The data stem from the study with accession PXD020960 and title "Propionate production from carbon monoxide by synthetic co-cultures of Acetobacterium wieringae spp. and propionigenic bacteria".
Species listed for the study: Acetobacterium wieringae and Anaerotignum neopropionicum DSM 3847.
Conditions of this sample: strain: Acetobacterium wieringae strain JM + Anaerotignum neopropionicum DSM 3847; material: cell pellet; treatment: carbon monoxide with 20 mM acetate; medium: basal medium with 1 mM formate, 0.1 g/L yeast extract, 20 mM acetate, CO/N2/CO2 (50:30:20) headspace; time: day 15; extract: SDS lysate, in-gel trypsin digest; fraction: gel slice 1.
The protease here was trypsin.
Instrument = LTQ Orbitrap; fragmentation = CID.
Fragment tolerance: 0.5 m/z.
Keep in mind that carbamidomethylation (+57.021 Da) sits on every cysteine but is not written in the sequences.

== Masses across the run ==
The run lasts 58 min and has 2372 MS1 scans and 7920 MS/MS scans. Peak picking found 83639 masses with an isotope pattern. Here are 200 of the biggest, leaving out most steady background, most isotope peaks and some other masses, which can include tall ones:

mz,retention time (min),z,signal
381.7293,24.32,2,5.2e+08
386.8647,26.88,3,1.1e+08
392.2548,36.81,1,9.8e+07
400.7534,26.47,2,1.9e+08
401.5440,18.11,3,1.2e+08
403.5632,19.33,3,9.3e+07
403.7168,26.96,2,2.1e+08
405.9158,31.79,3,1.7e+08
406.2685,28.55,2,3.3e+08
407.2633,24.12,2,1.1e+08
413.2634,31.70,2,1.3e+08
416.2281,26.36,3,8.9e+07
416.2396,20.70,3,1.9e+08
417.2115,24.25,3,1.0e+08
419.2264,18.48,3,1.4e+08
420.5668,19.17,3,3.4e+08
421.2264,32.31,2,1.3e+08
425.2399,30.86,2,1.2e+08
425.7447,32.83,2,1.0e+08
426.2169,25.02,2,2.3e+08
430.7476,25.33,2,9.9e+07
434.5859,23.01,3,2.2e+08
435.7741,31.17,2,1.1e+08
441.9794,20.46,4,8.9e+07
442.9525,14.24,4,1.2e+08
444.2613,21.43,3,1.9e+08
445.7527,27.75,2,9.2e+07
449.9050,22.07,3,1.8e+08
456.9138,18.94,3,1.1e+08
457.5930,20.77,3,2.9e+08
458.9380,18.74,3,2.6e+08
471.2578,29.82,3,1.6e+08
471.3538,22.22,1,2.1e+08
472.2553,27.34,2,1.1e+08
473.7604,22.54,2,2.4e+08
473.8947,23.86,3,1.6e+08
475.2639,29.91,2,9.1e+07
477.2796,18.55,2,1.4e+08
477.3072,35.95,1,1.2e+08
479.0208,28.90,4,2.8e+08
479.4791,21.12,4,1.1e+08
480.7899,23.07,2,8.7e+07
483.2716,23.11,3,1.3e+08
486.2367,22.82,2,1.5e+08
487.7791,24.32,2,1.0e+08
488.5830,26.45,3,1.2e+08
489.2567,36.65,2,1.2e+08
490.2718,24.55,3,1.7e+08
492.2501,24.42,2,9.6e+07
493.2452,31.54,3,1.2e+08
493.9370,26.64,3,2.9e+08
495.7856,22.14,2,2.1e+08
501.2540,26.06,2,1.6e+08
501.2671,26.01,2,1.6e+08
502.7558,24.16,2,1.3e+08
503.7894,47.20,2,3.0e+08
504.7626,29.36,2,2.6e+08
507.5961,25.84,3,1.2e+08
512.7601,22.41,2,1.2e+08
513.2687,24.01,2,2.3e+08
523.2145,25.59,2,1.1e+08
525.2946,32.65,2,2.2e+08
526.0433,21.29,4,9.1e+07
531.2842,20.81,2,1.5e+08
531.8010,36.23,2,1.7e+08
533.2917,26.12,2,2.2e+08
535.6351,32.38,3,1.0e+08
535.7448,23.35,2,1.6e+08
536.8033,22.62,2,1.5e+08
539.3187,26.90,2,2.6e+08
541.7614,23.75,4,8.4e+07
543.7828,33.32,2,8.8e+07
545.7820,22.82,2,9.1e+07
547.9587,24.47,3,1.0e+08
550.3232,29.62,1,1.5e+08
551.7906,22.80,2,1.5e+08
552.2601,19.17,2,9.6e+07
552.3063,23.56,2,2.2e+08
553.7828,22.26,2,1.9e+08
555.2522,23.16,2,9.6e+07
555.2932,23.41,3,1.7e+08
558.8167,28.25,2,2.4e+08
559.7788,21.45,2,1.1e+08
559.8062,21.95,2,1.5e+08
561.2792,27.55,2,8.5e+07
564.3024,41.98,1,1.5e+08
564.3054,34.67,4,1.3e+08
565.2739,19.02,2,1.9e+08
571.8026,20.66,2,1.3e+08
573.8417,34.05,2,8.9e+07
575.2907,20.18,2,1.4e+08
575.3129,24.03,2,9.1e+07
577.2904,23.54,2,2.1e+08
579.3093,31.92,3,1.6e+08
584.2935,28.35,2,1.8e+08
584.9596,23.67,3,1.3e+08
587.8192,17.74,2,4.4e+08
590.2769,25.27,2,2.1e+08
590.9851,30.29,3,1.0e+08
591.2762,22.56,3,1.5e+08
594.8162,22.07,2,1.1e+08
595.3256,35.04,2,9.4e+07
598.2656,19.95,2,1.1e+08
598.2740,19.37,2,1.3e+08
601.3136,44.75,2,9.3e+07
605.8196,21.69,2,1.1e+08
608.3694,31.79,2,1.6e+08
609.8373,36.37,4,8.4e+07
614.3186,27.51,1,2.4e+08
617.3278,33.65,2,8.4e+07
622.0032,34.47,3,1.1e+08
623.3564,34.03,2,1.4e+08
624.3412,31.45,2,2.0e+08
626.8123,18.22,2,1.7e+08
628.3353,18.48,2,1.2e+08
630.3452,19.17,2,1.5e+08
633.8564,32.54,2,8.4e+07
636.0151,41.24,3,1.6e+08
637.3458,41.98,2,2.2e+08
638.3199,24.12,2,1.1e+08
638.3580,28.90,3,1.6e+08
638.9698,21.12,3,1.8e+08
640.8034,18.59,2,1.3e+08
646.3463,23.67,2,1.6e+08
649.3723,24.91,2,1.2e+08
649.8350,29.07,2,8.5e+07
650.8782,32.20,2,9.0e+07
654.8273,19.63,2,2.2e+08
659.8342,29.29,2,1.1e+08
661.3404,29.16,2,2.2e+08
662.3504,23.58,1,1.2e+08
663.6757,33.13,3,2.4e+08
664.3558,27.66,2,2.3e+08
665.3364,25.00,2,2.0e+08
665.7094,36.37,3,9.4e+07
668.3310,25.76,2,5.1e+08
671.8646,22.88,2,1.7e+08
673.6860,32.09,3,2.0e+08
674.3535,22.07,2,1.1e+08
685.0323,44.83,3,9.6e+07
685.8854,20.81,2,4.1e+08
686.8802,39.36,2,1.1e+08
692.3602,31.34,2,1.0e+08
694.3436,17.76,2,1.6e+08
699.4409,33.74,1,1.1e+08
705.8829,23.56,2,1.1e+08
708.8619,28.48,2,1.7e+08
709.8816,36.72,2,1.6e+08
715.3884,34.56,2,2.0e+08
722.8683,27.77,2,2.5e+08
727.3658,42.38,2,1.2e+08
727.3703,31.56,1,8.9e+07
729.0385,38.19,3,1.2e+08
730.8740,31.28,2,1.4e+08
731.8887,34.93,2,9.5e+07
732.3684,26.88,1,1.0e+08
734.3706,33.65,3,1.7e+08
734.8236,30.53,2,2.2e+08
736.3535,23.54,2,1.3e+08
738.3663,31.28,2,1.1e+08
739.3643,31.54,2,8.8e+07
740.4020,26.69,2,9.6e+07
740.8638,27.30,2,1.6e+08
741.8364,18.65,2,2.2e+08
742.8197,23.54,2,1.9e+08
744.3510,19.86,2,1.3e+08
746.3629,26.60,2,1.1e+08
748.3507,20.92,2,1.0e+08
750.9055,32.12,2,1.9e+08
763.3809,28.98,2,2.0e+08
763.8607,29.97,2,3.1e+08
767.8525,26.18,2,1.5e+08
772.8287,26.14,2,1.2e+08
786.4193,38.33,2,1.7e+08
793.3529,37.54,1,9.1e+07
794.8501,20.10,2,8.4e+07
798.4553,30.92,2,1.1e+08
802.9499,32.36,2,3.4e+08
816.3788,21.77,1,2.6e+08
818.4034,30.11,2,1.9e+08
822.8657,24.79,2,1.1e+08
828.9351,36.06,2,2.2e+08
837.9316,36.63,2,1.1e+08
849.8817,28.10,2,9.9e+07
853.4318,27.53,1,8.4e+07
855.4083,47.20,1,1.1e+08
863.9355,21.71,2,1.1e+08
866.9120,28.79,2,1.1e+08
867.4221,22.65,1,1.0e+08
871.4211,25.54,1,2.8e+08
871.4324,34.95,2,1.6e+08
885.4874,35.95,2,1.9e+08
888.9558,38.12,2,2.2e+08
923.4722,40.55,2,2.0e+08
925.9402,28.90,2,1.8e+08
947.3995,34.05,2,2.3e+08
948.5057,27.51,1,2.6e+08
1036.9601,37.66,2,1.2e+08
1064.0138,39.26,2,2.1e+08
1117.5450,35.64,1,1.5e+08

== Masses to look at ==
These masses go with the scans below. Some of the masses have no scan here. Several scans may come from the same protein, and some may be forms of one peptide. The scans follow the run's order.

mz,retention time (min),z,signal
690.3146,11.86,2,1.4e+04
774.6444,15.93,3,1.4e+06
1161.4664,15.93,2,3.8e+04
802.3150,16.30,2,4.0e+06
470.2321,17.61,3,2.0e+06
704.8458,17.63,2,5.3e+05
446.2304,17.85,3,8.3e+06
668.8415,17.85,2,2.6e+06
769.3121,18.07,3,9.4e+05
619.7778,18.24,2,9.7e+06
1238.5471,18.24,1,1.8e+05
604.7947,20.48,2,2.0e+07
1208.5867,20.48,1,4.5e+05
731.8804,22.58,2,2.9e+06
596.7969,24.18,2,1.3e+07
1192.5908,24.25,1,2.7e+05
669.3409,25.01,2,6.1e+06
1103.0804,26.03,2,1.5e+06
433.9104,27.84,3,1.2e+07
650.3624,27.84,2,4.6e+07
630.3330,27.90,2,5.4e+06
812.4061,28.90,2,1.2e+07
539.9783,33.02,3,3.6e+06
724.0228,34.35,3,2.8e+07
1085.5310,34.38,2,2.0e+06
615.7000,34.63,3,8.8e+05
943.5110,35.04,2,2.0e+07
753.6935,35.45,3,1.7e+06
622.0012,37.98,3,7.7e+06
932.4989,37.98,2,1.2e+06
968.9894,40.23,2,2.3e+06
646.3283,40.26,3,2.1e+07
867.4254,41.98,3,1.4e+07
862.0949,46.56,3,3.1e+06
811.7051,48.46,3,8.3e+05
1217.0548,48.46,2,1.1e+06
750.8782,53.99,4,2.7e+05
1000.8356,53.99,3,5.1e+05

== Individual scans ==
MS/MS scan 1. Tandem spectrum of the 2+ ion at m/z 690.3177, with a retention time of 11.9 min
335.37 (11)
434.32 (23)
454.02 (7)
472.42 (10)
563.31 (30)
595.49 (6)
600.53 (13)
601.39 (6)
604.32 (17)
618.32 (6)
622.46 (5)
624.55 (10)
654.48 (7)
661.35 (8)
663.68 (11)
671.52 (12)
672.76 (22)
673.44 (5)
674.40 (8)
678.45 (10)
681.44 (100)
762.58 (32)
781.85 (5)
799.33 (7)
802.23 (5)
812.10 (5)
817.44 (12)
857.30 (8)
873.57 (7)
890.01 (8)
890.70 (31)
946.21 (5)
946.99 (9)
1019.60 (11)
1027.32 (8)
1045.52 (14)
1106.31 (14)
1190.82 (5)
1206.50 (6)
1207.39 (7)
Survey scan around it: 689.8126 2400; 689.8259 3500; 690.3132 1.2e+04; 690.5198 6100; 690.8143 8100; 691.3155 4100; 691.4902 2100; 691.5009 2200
Proposed sequence: TATSEQAQEVCR - high, 99%
Protein: Triosephosphate isomerase (tpiA, A0A136WDD2, Anaerotignum neopropionicum)
Fragment annotation:
335.37  y2+
434.32  y3+
472.42  b5-H2O+
563.31  y4+
595.49  y10-H2O++
604.32  y10++
618.32  b6+
661.35  a7+
671.52  b7-H2O+
673.44  y5-H2O+
674.40  y5-NH3+
681.44  precursor-H2O++
762.58  y6+
799.33  b8-H2O+
817.44  b8+
873.57  y7-NH3+
890.70  y7+
1019.60  y8+
1045.52  b10+
1106.31  y9+

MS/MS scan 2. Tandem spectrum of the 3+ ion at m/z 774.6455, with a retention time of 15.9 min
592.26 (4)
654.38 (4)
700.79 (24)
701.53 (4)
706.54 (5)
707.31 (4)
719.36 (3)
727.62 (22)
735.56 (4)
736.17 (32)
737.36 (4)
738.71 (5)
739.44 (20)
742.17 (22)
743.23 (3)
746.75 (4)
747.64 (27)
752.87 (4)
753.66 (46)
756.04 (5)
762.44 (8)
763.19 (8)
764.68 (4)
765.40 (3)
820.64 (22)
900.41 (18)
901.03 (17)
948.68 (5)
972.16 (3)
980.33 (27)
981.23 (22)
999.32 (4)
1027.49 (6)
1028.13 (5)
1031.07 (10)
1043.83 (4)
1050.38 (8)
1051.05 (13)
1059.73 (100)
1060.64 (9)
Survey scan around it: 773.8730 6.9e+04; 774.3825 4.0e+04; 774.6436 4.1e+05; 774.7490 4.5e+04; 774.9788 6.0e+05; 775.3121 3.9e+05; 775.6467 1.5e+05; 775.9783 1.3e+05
Proposed sequence: GM(+15.99)GTCCVSGCEEIKM(+15.99)NEEAK - fairly high, 90%
Protein: Pyruvate, phosphate dikinase (ppdK, A0A136WJ78, Anaerotignum neopropionicum)
Fragment annotation:
727.62  y12++
820.64  y14++
900.41  y15++
980.33  y16++
1031.07  y17++
1059.73  y18++

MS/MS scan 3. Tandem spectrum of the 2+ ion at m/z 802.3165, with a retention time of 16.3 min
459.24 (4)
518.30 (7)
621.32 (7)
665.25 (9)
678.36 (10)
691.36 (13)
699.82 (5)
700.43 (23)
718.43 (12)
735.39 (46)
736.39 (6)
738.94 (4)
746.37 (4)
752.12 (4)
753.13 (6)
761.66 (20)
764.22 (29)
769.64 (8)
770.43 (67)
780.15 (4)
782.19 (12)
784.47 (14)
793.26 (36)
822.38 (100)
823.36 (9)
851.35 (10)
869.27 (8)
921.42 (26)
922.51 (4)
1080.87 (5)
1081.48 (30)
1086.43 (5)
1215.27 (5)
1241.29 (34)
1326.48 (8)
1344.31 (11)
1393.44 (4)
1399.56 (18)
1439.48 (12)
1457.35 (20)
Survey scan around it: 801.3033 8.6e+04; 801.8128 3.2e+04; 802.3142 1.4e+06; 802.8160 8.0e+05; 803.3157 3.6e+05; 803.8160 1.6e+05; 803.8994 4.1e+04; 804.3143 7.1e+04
Proposed sequence: GM(+15.99)GTCCVSGCEEIK - high, 99%
Protein: Pyruvate, phosphate dikinase (ppdK, A0A136WJ78, Anaerotignum neopropionicum)
Fragment annotation:
518.30  y4+
621.32  y10++
665.25  b6-H2O+
678.36  y5+
691.36  y12-H2O++
700.43  y12++
718.43  y6-NH3+
735.39  y6+
736.39  y6+ isotope
764.22  b7-H2O+
782.19  b7+
793.26  precursor-H2O++
822.38  y7+
823.36  y7+ isotope
851.35  b8-H2O+
869.27  b8+
921.42  y8+
922.51  y8+ isotope
1081.48  y9+
1086.43  b10+
1215.27  b11+
1241.29  y10+
1326.48  b12-H2O+
1344.31  b12+
1399.56  y12+
1439.48  b13-H2O+
1457.35  b13+

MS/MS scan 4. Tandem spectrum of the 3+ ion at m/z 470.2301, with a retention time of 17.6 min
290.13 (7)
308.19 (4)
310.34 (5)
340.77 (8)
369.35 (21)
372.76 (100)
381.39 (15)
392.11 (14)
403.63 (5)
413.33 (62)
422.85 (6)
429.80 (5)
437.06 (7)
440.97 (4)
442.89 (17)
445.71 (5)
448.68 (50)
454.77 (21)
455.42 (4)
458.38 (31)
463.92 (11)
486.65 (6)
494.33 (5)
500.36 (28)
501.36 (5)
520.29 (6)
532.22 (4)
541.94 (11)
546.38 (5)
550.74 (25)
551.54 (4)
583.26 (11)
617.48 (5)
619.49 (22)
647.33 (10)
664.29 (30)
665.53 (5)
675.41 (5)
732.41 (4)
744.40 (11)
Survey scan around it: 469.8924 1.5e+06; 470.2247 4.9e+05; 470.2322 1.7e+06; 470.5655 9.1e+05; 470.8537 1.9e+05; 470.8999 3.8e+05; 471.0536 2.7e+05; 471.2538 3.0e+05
Proposed sequence: GLHELNPM(+15.99)MGHR as its M+1 isotope - fairly high, 90%; else GLHELNPMM(+15.99)GHR as its M+1 isotope - very low, 5%
The fragments leave the site open.
Protein: Pyruvate, phosphate dikinase (ppdK, A0A136WJ78, Anaerotignum neopropionicum)
Fragment annotation, taking the likeliest candidate:
290.13  b3-H2O+
308.19  b3+
369.35  y3+
372.76  y6++
381.39  b7++
413.33  y10+++
429.80  y7++
454.77  b8++
463.92  precursor-H2O+++
500.36  y4+
501.36  y4+ isotope
520.29  b9++
541.94  y9-H2O++
550.74  y9++
617.48  b11++
619.49  y10++
647.33  y5+
664.29  b6+
744.40  y6+

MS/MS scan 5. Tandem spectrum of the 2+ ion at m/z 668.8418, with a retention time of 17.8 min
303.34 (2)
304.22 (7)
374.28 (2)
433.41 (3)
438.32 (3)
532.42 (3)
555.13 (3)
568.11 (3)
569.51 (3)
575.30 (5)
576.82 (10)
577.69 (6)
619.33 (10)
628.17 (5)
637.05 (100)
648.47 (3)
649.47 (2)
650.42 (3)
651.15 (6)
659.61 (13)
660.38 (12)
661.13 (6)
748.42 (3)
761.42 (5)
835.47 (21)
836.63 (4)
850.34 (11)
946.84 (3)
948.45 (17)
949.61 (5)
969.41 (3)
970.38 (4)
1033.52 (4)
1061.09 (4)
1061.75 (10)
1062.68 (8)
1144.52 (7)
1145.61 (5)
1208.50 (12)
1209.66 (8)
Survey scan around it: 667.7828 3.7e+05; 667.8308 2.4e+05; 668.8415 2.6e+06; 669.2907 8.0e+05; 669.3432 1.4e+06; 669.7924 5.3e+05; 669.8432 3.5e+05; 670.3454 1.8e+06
Proposed sequence: KM(+15.99)ILSESVEER - high, 99%
Protein: Pyruvate, phosphate dikinase (ppdK, A0A136WJ78, Anaerotignum neopropionicum)
Fragment annotation:
304.22  y2+
433.41  y3+
532.42  y4+
619.33  y5+
659.61  precursor-H2O++
748.42  y6+
835.47  y7+
836.63  y7+ isotope
948.45  y8+
949.61  y8+ isotope
1033.52  b9+
1061.75  y9+
1062.68  y9+ isotope
1144.52  b10-H2O+
1208.50  y10+
1209.66  y10+ isotope

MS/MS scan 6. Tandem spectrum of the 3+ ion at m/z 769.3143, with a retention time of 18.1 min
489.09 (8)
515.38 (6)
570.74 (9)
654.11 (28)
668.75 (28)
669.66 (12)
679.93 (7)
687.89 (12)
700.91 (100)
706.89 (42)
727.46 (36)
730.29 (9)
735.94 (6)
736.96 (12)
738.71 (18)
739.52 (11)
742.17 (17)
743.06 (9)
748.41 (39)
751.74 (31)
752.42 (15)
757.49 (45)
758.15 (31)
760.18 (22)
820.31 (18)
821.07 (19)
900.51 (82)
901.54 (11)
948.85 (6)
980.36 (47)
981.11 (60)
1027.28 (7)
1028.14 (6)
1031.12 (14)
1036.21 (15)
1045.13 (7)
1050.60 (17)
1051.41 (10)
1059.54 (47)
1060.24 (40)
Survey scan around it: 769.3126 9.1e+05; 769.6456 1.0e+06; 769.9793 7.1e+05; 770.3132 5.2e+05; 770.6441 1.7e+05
Against scan 2, the neutral mass is about 15.99 Da lighter. Shared peaks include scan 2's y12++, y14++, y15++, y17++ and y18++.
Proposed sequence: GMGTCCVSGCEEIKM(+15.99)NEEAK - fairly high, 90%
Protein: Pyruvate, phosphate dikinase (ppdK, A0A136WJ78, Anaerotignum neopropionicum)
Fragment annotation:
489.09  b5-H2O+
654.11  y16+++
687.89  y17+++
706.89  y18+++
727.46  y12++
820.31  y14++
900.51  y15++
980.36  y16++ or b17++
1031.12  y17++
1045.13  b18++
1050.60  y18-H2O++
1059.54  y18++

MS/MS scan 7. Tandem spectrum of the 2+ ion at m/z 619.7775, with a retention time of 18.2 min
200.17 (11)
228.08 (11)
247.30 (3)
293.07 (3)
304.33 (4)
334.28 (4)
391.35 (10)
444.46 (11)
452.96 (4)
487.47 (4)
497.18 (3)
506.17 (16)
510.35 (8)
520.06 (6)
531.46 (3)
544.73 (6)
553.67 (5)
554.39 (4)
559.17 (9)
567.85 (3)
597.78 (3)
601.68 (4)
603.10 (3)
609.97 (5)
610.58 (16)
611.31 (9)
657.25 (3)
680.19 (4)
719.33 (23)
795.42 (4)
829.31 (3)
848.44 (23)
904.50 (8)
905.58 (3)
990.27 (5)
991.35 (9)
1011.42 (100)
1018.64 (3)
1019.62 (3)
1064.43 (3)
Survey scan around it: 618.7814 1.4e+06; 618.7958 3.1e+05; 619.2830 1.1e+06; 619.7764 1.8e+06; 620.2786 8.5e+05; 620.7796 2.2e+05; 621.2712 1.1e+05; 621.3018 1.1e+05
Proposed sequence: NIYECDPTAR - high, 99%
Protein: Pyruvate, phosphate dikinase (ppdK, A0A136WJ78, Anaerotignum neopropionicum)
Fragment annotation:
200.17  a2+
228.08  b2+
391.35  b3+
444.46  y4+
506.17  y8++
520.06  b4+
559.17  y5+
610.58  precursor-H2O++
680.19  b5+
719.33  y6+
795.42  b6+
848.44  y7+
1011.42  y8+
1064.43  b9+

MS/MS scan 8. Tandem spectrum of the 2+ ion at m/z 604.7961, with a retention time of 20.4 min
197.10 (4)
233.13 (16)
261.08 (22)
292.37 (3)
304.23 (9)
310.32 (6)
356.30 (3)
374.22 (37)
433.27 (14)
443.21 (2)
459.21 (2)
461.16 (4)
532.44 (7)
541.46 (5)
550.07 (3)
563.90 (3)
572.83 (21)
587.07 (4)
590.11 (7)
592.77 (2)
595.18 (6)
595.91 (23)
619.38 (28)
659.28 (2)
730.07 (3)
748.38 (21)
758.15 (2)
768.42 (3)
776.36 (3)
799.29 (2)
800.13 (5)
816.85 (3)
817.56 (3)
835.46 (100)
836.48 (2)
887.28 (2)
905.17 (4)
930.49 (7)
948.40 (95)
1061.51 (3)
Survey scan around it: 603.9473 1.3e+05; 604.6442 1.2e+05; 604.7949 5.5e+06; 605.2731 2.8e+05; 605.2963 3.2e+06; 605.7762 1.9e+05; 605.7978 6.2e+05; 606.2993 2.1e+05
Against scan 5, this peptide measures about 128.09 Da lighter. Shared peaks include scan 5's y2+, y3+, y4+, y5+, y6+, y7+, y8+ and y9+.
Proposed sequence: M(+15.99)ILSESVEER - high, 99%
Protein: Pyruvate, phosphate dikinase (ppdK, A0A136WJ78, Anaerotignum neopropionicum)
Fragment annotation:
233.13  a2+
261.08  b2+
304.23  y2+
310.32  y5++
356.30  b3-H2O+
374.22  b3+
433.27  y3+
443.21  b4-H2O+
461.16  b4+
532.44  y4+
590.11  b5+
595.91  precursor-H2O++
619.38  y5+
659.28  b6-H2O+
748.38  y6+
776.36  b7+
835.46  y7+
836.48  y7+ isotope
930.49  y8-H2O+
948.40  y8+
1061.51  y9+

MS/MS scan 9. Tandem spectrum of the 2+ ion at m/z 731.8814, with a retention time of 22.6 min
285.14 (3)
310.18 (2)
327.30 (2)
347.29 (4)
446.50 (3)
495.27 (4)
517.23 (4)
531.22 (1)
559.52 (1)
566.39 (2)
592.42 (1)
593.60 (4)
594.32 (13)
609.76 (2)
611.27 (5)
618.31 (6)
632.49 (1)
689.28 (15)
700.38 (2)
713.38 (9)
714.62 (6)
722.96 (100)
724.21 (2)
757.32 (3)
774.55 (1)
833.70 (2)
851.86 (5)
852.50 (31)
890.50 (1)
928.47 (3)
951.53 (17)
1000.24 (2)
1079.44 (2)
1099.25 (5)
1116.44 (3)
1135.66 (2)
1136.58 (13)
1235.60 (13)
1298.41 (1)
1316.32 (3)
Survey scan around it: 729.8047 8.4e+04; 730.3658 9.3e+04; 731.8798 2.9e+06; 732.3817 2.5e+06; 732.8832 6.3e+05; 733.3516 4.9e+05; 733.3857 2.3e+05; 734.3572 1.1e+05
Proposed sequence: QVVGQVYGDAVAEK - high, 99%
Protein: Triosephosphate isomerase (tpiA, A0A136WDD2, Anaerotignum neopropionicum)
Fragment annotation:
310.18  b3-NH3+
347.29  y3+
495.27  b5-NH3+
517.23  y5+
594.32  b6-NH3+
611.27  b6+
618.31  y12++
689.28  y7+
722.96  precursor-H2O++
757.32  b7-NH3+
852.50  y8+
928.47  b9-H2O+
951.53  y9+
1000.24  b10-NH3+
1079.44  y10+
1116.44  b11+
1136.58  y11+
1235.60  y12+

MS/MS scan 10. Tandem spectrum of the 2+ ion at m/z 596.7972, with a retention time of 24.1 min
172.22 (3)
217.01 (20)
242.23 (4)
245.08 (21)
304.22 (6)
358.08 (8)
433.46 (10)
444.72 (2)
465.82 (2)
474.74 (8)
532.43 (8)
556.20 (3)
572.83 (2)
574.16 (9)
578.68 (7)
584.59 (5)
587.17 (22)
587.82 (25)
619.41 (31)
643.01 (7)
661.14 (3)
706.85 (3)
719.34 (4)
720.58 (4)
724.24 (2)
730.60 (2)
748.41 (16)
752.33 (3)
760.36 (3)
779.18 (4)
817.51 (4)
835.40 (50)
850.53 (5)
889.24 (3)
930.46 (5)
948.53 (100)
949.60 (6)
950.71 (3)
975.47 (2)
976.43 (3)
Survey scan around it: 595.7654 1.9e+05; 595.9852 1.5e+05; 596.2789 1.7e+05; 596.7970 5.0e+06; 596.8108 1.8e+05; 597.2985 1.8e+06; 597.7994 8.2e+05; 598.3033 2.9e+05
Against scan 8, the neutral mass is about 16.00 Da lighter. Shared peaks include scan 8's y2+, y3+, y4+, y5+, y6+, y7+ and y8+. Moved by the same mass: scan 8's b2+ to 245.08, b3+ to 358.08, b5+ to 574.16, b7+ to 760.36.
Proposed sequence: MILSESVEER - high, 99%
Protein: Pyruvate, phosphate dikinase (ppdK, A0A136WJ78, Anaerotignum neopropionicum)
Fragment annotation:
217.01  a2+
245.08  b2+
304.22  y2+
358.08  b3+
433.46  y3+
474.74  y8++
532.43  y4+
556.20  b5-H2O+
574.16  b5+
587.82  precursor-H2O++
619.41  y5+
748.41  y6+
760.36  b7+
817.51  y7-H2O+
835.40  y7+
930.46  y8-H2O+
948.53  y8+
949.60  y8+ isotope

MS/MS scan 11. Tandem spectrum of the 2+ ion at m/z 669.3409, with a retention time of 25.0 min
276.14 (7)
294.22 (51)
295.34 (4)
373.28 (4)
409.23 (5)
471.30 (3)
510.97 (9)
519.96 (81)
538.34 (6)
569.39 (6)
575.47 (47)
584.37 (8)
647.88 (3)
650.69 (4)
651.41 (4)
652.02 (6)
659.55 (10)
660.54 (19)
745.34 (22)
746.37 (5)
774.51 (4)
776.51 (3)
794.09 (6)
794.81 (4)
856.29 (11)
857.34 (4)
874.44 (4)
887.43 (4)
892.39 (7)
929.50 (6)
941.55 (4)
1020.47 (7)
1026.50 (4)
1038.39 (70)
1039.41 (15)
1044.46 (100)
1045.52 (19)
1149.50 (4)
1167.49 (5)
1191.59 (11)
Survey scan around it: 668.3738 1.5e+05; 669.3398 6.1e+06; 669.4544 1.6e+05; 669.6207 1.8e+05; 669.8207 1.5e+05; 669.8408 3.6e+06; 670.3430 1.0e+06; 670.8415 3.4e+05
Proposed sequence: GIEPFQKEDFK - high, 99%
Protein: Pyruvate, phosphate dikinase (ppdK, A0A136WJ78, Anaerotignum neopropionicum)
Fragment annotation:
276.14  y2-H2O+
294.22  y2+
409.23  y3+
471.30  y7++
510.97  y8-H2O++
519.96  y8++
538.34  y4+
575.47  y9-H2O++
584.37  y9++
660.54  precursor-H2O++
776.51  y6-H2O+
929.50  b8+
941.55  y7+
1020.47  y8-H2O+
1026.50  b9-H2O+
1038.39  y8+
1039.41  y8+ isotope
1044.46  b9+
1045.52  b9+ isotope
1149.50  y9-H2O+
1167.49  y9+
1191.59  b10+

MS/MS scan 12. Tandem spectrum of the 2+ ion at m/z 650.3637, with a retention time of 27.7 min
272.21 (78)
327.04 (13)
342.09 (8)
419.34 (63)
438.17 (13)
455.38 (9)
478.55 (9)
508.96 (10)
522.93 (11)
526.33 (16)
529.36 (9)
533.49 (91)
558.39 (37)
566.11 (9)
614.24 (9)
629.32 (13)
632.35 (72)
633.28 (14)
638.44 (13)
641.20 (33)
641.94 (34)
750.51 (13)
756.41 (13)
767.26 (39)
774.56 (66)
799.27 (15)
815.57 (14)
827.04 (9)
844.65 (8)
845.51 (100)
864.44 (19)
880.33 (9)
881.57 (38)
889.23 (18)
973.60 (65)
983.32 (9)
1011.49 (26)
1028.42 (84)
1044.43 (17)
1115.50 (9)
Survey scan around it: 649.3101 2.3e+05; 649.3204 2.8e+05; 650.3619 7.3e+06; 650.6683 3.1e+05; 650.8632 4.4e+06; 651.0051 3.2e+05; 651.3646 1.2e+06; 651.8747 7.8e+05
Proposed sequence: LAAAQAQINFPR - high, 99%
Protein: Pyruvate, phosphate dikinase (ppdK, A0A136WJ78, Anaerotignum neopropionicum)
Fragment annotation:
272.21  y2+
327.04  b4+
419.34  y3+
438.17  b5-NH3+
455.38  b5+
522.93  y9++
526.33  b6+
533.49  y4+
558.39  y10++
629.32  y5-NH3+
641.20  precursor-H2O++
750.51  b8-NH3+
767.26  b8+
774.56  y6+
845.51  y7+
864.44  b9-NH3+
881.57  b9+
973.60  y8+
1011.49  b10-NH3+
1028.42  b10+
1044.43  y9+
1115.50  y10+

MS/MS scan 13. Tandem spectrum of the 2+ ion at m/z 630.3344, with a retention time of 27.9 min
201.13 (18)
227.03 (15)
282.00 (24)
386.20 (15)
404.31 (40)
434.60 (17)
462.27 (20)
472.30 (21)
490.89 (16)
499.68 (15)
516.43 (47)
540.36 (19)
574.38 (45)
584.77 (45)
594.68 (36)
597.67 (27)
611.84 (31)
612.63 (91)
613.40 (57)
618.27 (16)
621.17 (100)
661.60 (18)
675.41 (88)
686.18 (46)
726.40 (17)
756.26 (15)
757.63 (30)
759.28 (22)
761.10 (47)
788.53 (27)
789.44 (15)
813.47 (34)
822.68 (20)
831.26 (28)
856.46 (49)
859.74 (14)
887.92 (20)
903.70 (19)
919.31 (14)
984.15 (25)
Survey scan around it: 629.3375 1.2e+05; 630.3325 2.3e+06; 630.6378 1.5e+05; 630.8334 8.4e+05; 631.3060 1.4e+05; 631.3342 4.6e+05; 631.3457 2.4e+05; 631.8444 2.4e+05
Proposed sequence: DIQDITGIQTR - high, 99%
Protein: ATP-dependent 6-phosphofructokinase (pfkA, A0A136WEC8, Anaerotignum neopropionicum)
Fragment annotation:
201.13  a2+
386.20  y3-H2O+
404.31  y3+
472.30  b4+
516.43  y9++
574.38  y5+
621.17  precursor-H2O++
675.41  y6+
726.40  b7-NH3+
788.53  y7+
789.44  y7+ isotope
856.46  b8+

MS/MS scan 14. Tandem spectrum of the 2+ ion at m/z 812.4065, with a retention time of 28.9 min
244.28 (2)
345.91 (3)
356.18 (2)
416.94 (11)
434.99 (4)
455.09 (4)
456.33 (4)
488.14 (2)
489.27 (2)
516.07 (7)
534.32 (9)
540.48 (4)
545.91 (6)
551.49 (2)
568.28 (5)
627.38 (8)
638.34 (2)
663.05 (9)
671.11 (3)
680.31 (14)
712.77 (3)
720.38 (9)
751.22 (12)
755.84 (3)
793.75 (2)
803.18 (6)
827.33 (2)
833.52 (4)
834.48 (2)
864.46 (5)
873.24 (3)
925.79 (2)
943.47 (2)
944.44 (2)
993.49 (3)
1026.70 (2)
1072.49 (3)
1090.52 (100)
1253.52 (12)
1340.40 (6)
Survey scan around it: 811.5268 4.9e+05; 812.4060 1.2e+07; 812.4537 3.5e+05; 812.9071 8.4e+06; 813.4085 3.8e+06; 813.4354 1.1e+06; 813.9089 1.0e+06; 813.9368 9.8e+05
Proposed sequence: LAVSYPEIAEM(+15.99)QTR - high, 99%
Protein: Pyruvate, phosphate dikinase (ppdK, A0A136WJ78, Anaerotignum neopropionicum)
Fragment annotation:
534.32  b5+
545.91  y9++
627.38  y10++
680.31  y5+
720.38  y12++
751.22  y6+
755.84  y13++
864.46  y7+
993.49  y8+
1072.49  y9-H2O+
1090.52  y9+
1253.52  y10+

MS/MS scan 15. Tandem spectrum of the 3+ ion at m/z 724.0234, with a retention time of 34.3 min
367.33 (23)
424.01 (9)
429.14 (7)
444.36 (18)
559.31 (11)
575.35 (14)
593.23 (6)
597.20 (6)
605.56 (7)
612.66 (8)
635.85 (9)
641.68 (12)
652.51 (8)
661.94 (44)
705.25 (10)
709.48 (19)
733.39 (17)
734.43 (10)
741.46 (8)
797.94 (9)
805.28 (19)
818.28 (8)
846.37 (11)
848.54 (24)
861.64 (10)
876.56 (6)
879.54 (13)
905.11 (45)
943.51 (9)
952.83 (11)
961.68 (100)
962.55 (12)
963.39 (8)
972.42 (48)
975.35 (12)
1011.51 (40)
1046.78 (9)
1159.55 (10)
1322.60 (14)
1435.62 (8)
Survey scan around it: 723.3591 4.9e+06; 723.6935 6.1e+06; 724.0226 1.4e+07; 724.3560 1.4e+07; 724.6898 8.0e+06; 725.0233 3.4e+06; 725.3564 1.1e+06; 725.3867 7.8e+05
Relative to scan 7, the neutral mass is about 931.51 Da heavier. Shared peaks include that scan's y4+, y5+, y7+ and y8+. Shifted by that mass, divided by the ion's charge: that scan's b2+ to 1159.55 (b10+ here), b3+ to 1322.60 (b11+ here), y8++ to 972.42 (y16++ here).
Proposed sequence: ILADYIDKNIYECDPTAR - high, 99%
Protein: Pyruvate, phosphate dikinase (ppdK, A0A136WJ78, Anaerotignum neopropionicum)
Fragment annotation:
444.36  y4+
559.31  y5+
661.94  b11++
741.46  y12++
848.54  y7+
879.54  y14++
972.42  y16++
1011.51  y8+
1046.78  b9+
1159.55  b10+
1322.60  b11+

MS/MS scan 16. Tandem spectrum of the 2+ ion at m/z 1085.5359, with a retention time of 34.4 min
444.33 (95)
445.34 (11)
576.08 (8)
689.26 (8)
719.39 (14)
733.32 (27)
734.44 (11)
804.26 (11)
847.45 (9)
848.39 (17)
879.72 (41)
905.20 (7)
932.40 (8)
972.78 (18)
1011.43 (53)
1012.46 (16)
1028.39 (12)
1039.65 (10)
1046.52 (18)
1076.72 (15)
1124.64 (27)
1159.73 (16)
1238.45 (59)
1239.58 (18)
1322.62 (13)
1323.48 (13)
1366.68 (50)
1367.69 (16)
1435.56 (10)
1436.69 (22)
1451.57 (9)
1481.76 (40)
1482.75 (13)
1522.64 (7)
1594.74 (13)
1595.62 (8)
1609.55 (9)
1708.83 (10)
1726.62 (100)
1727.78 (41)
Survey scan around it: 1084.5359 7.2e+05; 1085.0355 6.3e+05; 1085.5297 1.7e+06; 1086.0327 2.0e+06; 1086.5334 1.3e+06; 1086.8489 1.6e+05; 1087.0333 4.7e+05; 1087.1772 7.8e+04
The same neutral mass as scan 15, at another charge and at about the same time. The peaks in common include scan 15's b9+, b10+, b11+, y4+, y7+, y8+, y14++ and y16++.
Proposed sequence: ILADYIDKNIYECDPTAR - high, 99%
Protein: Pyruvate, phosphate dikinase (ppdK, A0A136WJ78, Anaerotignum neopropionicum)
Fragment annotation:
444.33  y4+
445.34  y4+ isotope
576.08  b5+
689.26  b6+
719.39  y6+
804.26  b7+
848.39  y7+
879.72  y14++
932.40  b8+
972.78  y16++
1011.43  y8+
1012.46  y8+ isotope
1046.52  b9+
1076.72  precursor-H2O++
1124.64  y9+
1159.73  b10+
1238.45  y10+
1239.58  y10+ isotope
1322.62  b11+
1323.48  b11+ isotope
1366.68  y11+
1367.69  y11+ isotope
1451.57  b12+
1481.76  y12+
1482.75  y12+ isotope
1594.74  y13+
1595.62  y13+ isotope
1708.83  b14-H2O+
1726.62  b14+
1727.78  b14+ isotope

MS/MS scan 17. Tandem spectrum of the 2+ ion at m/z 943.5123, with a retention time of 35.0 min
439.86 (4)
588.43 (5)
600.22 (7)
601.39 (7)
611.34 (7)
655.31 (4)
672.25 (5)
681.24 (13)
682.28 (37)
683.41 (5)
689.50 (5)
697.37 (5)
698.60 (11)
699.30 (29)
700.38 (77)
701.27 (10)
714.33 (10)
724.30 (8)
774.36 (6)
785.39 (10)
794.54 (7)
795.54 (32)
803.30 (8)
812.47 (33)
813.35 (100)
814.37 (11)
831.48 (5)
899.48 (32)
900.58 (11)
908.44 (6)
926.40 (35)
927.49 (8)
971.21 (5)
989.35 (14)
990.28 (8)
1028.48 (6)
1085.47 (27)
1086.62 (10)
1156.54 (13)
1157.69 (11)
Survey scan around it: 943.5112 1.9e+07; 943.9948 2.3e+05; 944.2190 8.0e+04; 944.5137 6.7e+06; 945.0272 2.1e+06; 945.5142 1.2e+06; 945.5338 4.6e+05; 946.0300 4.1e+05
Proposed sequence: no peptide assigned

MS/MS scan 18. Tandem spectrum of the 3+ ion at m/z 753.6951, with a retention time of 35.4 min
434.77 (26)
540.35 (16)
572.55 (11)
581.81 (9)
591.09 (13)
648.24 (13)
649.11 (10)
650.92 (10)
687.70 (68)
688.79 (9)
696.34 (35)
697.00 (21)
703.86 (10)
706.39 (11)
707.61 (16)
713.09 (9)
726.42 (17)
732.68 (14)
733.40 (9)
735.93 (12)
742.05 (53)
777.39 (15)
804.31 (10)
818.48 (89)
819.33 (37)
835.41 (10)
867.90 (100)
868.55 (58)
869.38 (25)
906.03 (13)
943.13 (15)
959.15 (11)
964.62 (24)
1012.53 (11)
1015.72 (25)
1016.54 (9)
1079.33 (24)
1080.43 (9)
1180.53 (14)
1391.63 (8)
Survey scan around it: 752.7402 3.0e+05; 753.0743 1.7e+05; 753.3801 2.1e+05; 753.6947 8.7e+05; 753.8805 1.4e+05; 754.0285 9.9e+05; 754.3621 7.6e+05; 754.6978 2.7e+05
Proposed sequence: PPLHEFM(+15.99)PNTDEEFEVLAK - fairly high, 85%; else other - very low, 15%
Protein: Pyruvate, phosphate dikinase (ppdK, A0A136WJ78, Anaerotignum neopropionicum)
Fragment annotation:
434.77  b7++
540.35  b9++ or y9++
581.81  b10-H2O++ or y10-H2O++
591.09  y10++ or b10++
648.24  b11++ or y11++
696.34  y12++
703.86  b12-H2O++
706.39  y6+
713.09  b12++
777.39  b13++
818.48  y7-NH3+
819.33  y7-NH3+ isotope
835.41  y7+
868.55  b7+
869.38  b7+ isotope
964.62  y8+
1012.53  b17-H2O++
1079.33  b9+ or y9+
1180.53  y10+ or b10+
1391.63  y12+

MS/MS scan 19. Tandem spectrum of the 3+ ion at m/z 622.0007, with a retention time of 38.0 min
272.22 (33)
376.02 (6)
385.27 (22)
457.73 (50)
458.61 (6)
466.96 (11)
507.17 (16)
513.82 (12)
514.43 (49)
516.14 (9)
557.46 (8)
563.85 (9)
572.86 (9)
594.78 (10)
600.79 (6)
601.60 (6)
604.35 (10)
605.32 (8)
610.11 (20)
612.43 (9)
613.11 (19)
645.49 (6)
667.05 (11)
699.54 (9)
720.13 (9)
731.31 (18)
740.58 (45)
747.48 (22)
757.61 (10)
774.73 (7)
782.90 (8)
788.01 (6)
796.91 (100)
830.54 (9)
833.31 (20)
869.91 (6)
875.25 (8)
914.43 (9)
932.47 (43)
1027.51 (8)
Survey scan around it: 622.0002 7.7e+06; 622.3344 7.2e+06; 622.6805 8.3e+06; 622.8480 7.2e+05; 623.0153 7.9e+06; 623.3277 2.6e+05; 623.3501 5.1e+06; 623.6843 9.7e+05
Proposed sequence: GKELEYLVGTM(+15.99)IEIPR - high, 99%
Protein: Pyruvate, phosphate dikinase (ppdK, A0A136WJ78, Anaerotignum neopropionicum)
Fragment annotation:
272.22  y2+
385.27  y3+
457.73  b8-H2O++ or y8-H2O++
466.96  y8++ or b8++
514.43  y4+
516.14  y9++
557.46  b5+
563.85  y10-H2O++
572.86  y10++
645.49  y11-H2O++
667.05  b12-H2O++
731.31  b13-H2O++
740.58  b13++
788.01  b14-H2O++
796.91  b14++
833.31  b7+
875.25  y7+
914.43  b8-H2O+ or y8-H2O+
932.47  y8+ or b8+

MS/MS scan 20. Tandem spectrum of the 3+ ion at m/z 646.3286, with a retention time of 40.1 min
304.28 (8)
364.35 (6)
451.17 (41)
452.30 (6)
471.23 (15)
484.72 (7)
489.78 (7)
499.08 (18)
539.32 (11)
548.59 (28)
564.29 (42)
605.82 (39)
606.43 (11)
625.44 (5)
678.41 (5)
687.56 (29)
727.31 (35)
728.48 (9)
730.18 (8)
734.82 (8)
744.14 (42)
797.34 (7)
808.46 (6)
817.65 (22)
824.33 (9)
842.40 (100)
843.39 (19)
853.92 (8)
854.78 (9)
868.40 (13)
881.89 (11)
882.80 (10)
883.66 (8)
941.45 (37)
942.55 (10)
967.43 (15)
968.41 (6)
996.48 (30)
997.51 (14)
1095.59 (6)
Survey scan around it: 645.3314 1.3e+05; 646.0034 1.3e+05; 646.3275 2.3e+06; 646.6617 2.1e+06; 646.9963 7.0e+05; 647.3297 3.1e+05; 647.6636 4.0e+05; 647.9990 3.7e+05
Proposed sequence: KPIQTADEIVDYLM(+15.99)ER - high, 99%
Protein: phosphoenolpyruvate--glycerone phosphotransferase (dhaK_1, A0A1F2PKU9, Acetobacterium wieringae)
Fragment annotation:
304.28  y2+
364.35  y5++
451.17  y3+
452.30  y3+ isotope
471.23  y7++
489.78  b9-H2O++
499.08  b9++
539.32  b10-H2O++
548.59  b10++
564.29  y4+
605.82  b11++
678.41  b12-H2O++
687.56  b12++
727.31  y5+
728.48  y5+ isotope
734.82  b13-H2O++
744.14  b13++
808.46  b14-H2O++
817.65  b14++
824.33  y6-H2O+
842.40  y6+
843.39  y6+ isotope
881.89  b15++
941.45  y7+
942.55  y7+ isotope
996.48  b9+
997.51  b9+ isotope
1095.59  b10+

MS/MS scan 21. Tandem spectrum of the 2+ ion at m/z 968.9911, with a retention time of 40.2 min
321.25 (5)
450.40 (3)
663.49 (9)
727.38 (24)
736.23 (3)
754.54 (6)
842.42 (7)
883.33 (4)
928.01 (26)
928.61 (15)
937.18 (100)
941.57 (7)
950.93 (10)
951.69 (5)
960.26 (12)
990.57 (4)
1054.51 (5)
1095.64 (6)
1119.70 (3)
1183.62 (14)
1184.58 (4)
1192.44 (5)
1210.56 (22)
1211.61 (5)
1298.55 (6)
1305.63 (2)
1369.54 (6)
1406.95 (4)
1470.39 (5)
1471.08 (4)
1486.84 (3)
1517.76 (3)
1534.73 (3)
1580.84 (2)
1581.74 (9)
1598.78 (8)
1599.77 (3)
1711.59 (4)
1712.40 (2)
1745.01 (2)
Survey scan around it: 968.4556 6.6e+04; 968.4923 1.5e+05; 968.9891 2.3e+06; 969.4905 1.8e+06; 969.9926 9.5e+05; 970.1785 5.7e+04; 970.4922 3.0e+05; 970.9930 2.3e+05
Same neutral mass as scan 20, at another charge and at about the same time. Shared peaks include scan 20's b10+, y5+, y6+ and y7+.
Proposed sequence: KPIQTADEIVDYLM(+15.99)ER - high, 99%
Protein: phosphoenolpyruvate--glycerone phosphotransferase (dhaK_1, A0A1F2PKU9, Acetobacterium wieringae)
Fragment annotation:
321.25  b3-H2O+
450.40  b4-NH3+
727.38  y5+
754.54  b7+
842.42  y6+
883.33  b8+
941.57  y7+
960.26  precursor-H2O++
1054.51  y8+
1095.64  b10+
1183.62  y9+
1184.58  y9+ isotope
1210.56  b11+
1211.61  b11+ isotope
1298.55  y10+
1369.54  y11+
1486.84  b13+
1580.84  y13-H2O+
1581.74  y13-NH3+
1598.78  y13+
1599.77  y13+ isotope
1745.01  b15-H2O+

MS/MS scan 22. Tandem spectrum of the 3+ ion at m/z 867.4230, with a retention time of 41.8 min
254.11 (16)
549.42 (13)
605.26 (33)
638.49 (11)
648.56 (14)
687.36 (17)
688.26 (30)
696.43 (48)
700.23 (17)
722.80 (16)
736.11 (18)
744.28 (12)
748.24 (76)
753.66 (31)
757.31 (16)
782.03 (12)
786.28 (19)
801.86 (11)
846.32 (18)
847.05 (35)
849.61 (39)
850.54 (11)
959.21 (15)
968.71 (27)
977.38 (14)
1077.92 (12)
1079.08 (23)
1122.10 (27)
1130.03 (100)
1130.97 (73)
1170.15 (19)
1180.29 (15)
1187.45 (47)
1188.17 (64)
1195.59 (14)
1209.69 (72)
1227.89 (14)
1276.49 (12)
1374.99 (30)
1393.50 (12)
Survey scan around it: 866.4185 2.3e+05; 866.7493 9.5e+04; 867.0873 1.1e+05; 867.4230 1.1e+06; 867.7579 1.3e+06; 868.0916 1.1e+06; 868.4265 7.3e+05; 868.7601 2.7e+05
Relative to scan 18, the neutral mass is about 341.18 Da heavier. Recurring here: scan 18's y12++. Shifted by that mass, divided by the ion's charge: that scan's b7+ to 1209.69 (b10+ here), b7++ to 605.26 (b10++ here).
Proposed sequence: LLDPPLHEFM(+15.99)PNTDEEFEVLAK - fairly high, 90%
Protein: Pyruvate, phosphate dikinase (ppdK, A0A136WJ78, Anaerotignum neopropionicum)
Fragment annotation:
605.26  b10++
687.36  y12-H2O++
696.43  y12++
753.66  y19+++
786.28  b7+
1130.03  y19++
1180.29  y10+
1187.45  y20++
1209.69  b10+
1227.89  b21++
1276.49  y11-H2O+

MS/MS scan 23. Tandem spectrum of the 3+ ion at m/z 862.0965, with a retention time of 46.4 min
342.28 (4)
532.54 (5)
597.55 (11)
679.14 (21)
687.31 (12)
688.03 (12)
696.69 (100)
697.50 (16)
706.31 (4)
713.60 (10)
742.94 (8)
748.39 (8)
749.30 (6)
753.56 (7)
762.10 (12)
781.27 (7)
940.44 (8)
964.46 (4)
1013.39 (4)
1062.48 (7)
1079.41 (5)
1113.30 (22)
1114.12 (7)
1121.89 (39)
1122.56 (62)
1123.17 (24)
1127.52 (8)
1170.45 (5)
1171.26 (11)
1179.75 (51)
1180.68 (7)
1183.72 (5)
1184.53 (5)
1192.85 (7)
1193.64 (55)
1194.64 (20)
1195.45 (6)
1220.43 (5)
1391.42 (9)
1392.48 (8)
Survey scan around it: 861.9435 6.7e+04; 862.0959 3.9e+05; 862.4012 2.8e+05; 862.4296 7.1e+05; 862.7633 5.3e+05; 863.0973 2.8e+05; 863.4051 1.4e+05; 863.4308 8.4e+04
Relative to scan 22, the neutral mass is about 15.98 Da lighter. The peaks in common include that scan's y12++. Shifted by that mass, divided by the ion's charge: scan 22's b10+ to 1193.64, b10++ to 597.55, y19++ to 1121.89, y19+++ to 748.39, y20++ to 1179.75.
Proposed sequence: LLDPPLHEFMPNTDEEFEVLAK - high, 99%
Protein: Pyruvate, phosphate dikinase (ppdK, A0A136WJ78, Anaerotignum neopropionicum)
Fragment annotation:
342.28  b3+
597.55  b10++
687.31  y12-H2O++
696.69  y12++
706.31  y6+
748.39  y19+++
762.10  y13++
964.46  y8+
1013.39  b17++
1079.41  y9+
1113.30  y19-H2O++
1121.89  y19++
1127.52  b19++
1170.45  y20-H2O++
1179.75  y20++
1193.64  b10+
1194.64  b10+ isotope
1391.42  y12+
1392.48  y12+ isotope

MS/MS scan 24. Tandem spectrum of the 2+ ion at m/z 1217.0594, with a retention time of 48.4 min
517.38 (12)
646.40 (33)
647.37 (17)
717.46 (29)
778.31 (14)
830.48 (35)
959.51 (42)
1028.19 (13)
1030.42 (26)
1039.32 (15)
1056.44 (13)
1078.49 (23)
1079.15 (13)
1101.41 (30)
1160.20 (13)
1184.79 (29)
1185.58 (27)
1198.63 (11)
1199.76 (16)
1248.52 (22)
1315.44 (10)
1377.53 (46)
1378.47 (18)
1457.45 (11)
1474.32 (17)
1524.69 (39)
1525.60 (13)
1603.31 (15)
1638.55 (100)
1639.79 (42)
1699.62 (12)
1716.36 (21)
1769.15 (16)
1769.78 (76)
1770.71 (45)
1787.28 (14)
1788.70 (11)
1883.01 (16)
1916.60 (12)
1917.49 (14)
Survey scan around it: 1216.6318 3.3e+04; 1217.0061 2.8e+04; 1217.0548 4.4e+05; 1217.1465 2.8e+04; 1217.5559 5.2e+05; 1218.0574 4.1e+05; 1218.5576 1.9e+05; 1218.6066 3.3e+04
Proposed sequence: NYTGDIMNFEM(+15.99)AAELAEAEGIK - high, 99%
Protein: phosphoenolpyruvate--glycerone phosphotransferase (dhaK_1, A0A1F2PKU9, Acetobacterium wieringae)
Fragment annotation:
517.38  y5+
646.40  y6+
647.37  y6+ isotope
717.46  y7+
778.31  b7-NH3+
830.48  y8+
959.51  y9+
1028.19  y19++
1030.42  y10+
1039.32  b9-NH3+
1056.44  b9+
1078.49  y20++
1101.41  y11+
1160.20  y21++
1248.52  y12+
1315.44  b11-NH3+
1377.53  y13+
1378.47  y13+ isotope
1457.45  b13-NH3+
1474.32  b13+
1524.69  y14+
1525.60  y14+ isotope
1638.55  y15+
1699.62  b15-NH3+
1769.78  y16+
1770.71  y16+ isotope
1883.01  y17+
1916.60  b17+
1917.49  b17+ isotope

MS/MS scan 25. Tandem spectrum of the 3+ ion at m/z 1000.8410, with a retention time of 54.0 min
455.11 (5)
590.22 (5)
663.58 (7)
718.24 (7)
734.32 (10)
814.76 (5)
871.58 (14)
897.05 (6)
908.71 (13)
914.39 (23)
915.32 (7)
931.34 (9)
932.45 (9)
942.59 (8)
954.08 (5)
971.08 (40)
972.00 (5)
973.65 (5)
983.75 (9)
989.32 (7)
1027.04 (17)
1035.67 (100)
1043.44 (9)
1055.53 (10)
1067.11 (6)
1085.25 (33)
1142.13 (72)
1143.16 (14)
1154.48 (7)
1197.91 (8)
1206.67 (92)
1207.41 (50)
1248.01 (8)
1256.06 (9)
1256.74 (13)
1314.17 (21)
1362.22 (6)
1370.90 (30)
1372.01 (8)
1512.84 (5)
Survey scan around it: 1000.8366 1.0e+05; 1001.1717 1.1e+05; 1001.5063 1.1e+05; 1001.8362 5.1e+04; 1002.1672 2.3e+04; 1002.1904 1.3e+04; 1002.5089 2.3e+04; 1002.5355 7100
Proposed sequence: FINDVENVENEMLEGIVLAHPEYVAR - fairly high, 90%
Protein: phosphoenolpyruvate--glycerone phosphotransferase (dhaK_1, A0A1F2PKU9, Acetobacterium wieringae)
Fragment annotation:
718.24  b6+
734.32  y6+
871.58  y7+
931.34  b8+
942.59  y8+
971.08  y17++
973.65  b17++
1035.67  y18++
1043.44  b9-NH3+
1055.53  y9+
1085.25  y19++
1142.13  y20++
1154.48  y10+
1206.67  y21++
1256.06  y22++
1370.90  y24++

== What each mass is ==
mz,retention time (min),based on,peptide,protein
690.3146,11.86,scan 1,TATSEQAQEVCR,tpiA
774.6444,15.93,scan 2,GM(+15.99)GTCCVSGCEEIKM(+15.99)NEEAK,ppdK
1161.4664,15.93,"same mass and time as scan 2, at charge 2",GM(+15.99)GTCCVSGCEEIKM(+15.99)NEEAK,ppdK
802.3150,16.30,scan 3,GM(+15.99)GTCCVSGCEEIK,ppdK
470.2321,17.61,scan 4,GLHELNPM(+15.99)MGHR as its M+1 isotope (site uncertain),ppdK
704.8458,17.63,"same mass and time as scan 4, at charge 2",GLHELNPM(+15.99)MGHR as its M+1 isotope (site uncertain),ppdK
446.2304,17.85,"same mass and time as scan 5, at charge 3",KM(+15.99)ILSESVEER,ppdK
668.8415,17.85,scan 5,KM(+15.99)ILSESVEER,ppdK
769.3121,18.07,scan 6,GMGTCCVSGCEEIKM(+15.99)NEEAK,ppdK
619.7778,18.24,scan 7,NIYECDPTAR,ppdK
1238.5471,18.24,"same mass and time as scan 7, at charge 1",NIYECDPTAR,ppdK
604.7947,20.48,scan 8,M(+15.99)ILSESVEER,ppdK
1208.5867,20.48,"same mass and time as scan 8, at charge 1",M(+15.99)ILSESVEER,ppdK
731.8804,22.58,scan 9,QVVGQVYGDAVAEK,tpiA
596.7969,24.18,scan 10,MILSESVEER,ppdK
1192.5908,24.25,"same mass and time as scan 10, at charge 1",MILSESVEER,ppdK
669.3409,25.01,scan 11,GIEPFQKEDFK,ppdK
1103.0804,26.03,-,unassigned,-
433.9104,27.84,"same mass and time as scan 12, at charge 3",LAAAQAQINFPR,ppdK
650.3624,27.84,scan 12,LAAAQAQINFPR,ppdK
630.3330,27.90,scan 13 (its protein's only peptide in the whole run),DIQDITGIQTR,pfkA (rests on one peptide)
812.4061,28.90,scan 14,LAVSYPEIAEM(+15.99)QTR,ppdK
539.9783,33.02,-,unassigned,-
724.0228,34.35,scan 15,ILADYIDKNIYECDPTAR,ppdK
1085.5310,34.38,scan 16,ILADYIDKNIYECDPTAR,ppdK
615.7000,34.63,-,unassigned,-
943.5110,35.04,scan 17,unassigned,-
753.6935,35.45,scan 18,PPLHEFM(+15.99)PNTDEEFEVLAK,ppdK
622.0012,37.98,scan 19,GKELEYLVGTM(+15.99)IEIPR,ppdK
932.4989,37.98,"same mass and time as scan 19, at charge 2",GKELEYLVGTM(+15.99)IEIPR,ppdK
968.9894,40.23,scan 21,KPIQTADEIVDYLM(+15.99)ER,phosphoenolpyruvate--glycerone phosphotransferase (A0A1F2PKU9)
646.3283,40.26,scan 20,KPIQTADEIVDYLM(+15.99)ER,phosphoenolpyruvate--glycerone phosphotransferase (A0A1F2PKU9)
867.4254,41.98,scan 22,LLDPPLHEFM(+15.99)PNTDEEFEVLAK,ppdK
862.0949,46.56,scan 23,LLDPPLHEFMPNTDEEFEVLAK,ppdK
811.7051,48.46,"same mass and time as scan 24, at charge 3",NYTGDIMNFEM(+15.99)AAELAEAEGIK,phosphoenolpyruvate--glycerone phosphotransferase (A0A1F2PKU9)
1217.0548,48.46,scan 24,NYTGDIMNFEM(+15.99)AAELAEAEGIK,phosphoenolpyruvate--glycerone phosphotransferase (A0A1F2PKU9)
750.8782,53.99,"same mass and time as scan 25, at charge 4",FINDVENVENEMLEGIVLAHPEYVAR,phosphoenolpyruvate--glycerone phosphotransferase (A0A1F2PKU9)
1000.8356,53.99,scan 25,FINDVENVENEMLEGIVLAHPEYVAR,phosphoenolpyruvate--glycerone phosphotransferase (A0A1F2PKU9)

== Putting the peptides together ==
- Scans 1 and 9: 2 peptides of Triosephosphate isomerase (tpiA, A0A136WDD2, Anaerotignum neopropionicum). These scans cover residues 176-187 and 191-204 of its 249 residues.
- Scans 2, 3, 4, 5, 6, 7, 8, 10, 11, 12, 14, 15, 16, 18, 19, 22 and 23: 13 peptides of Pyruvate, phosphate dikinase (ppdK, A0A136WJ78, Anaerotignum neopropionicum). These scans cover residues 462-481, 577-587, 593-603, 618-639, 654-665, 669-682, 733-748, 785-802 and 864-875 of its 881 residues.
- Scans 20, 21, 24 and 25: 3 peptides of phosphoenolpyruvate--glycerone phosphotransferase (dhaK_1, A0A1F2PKU9, Acetobacterium wieringae). These scans cover residues 4-29, 105-126 and 226-241 of its 331 residues.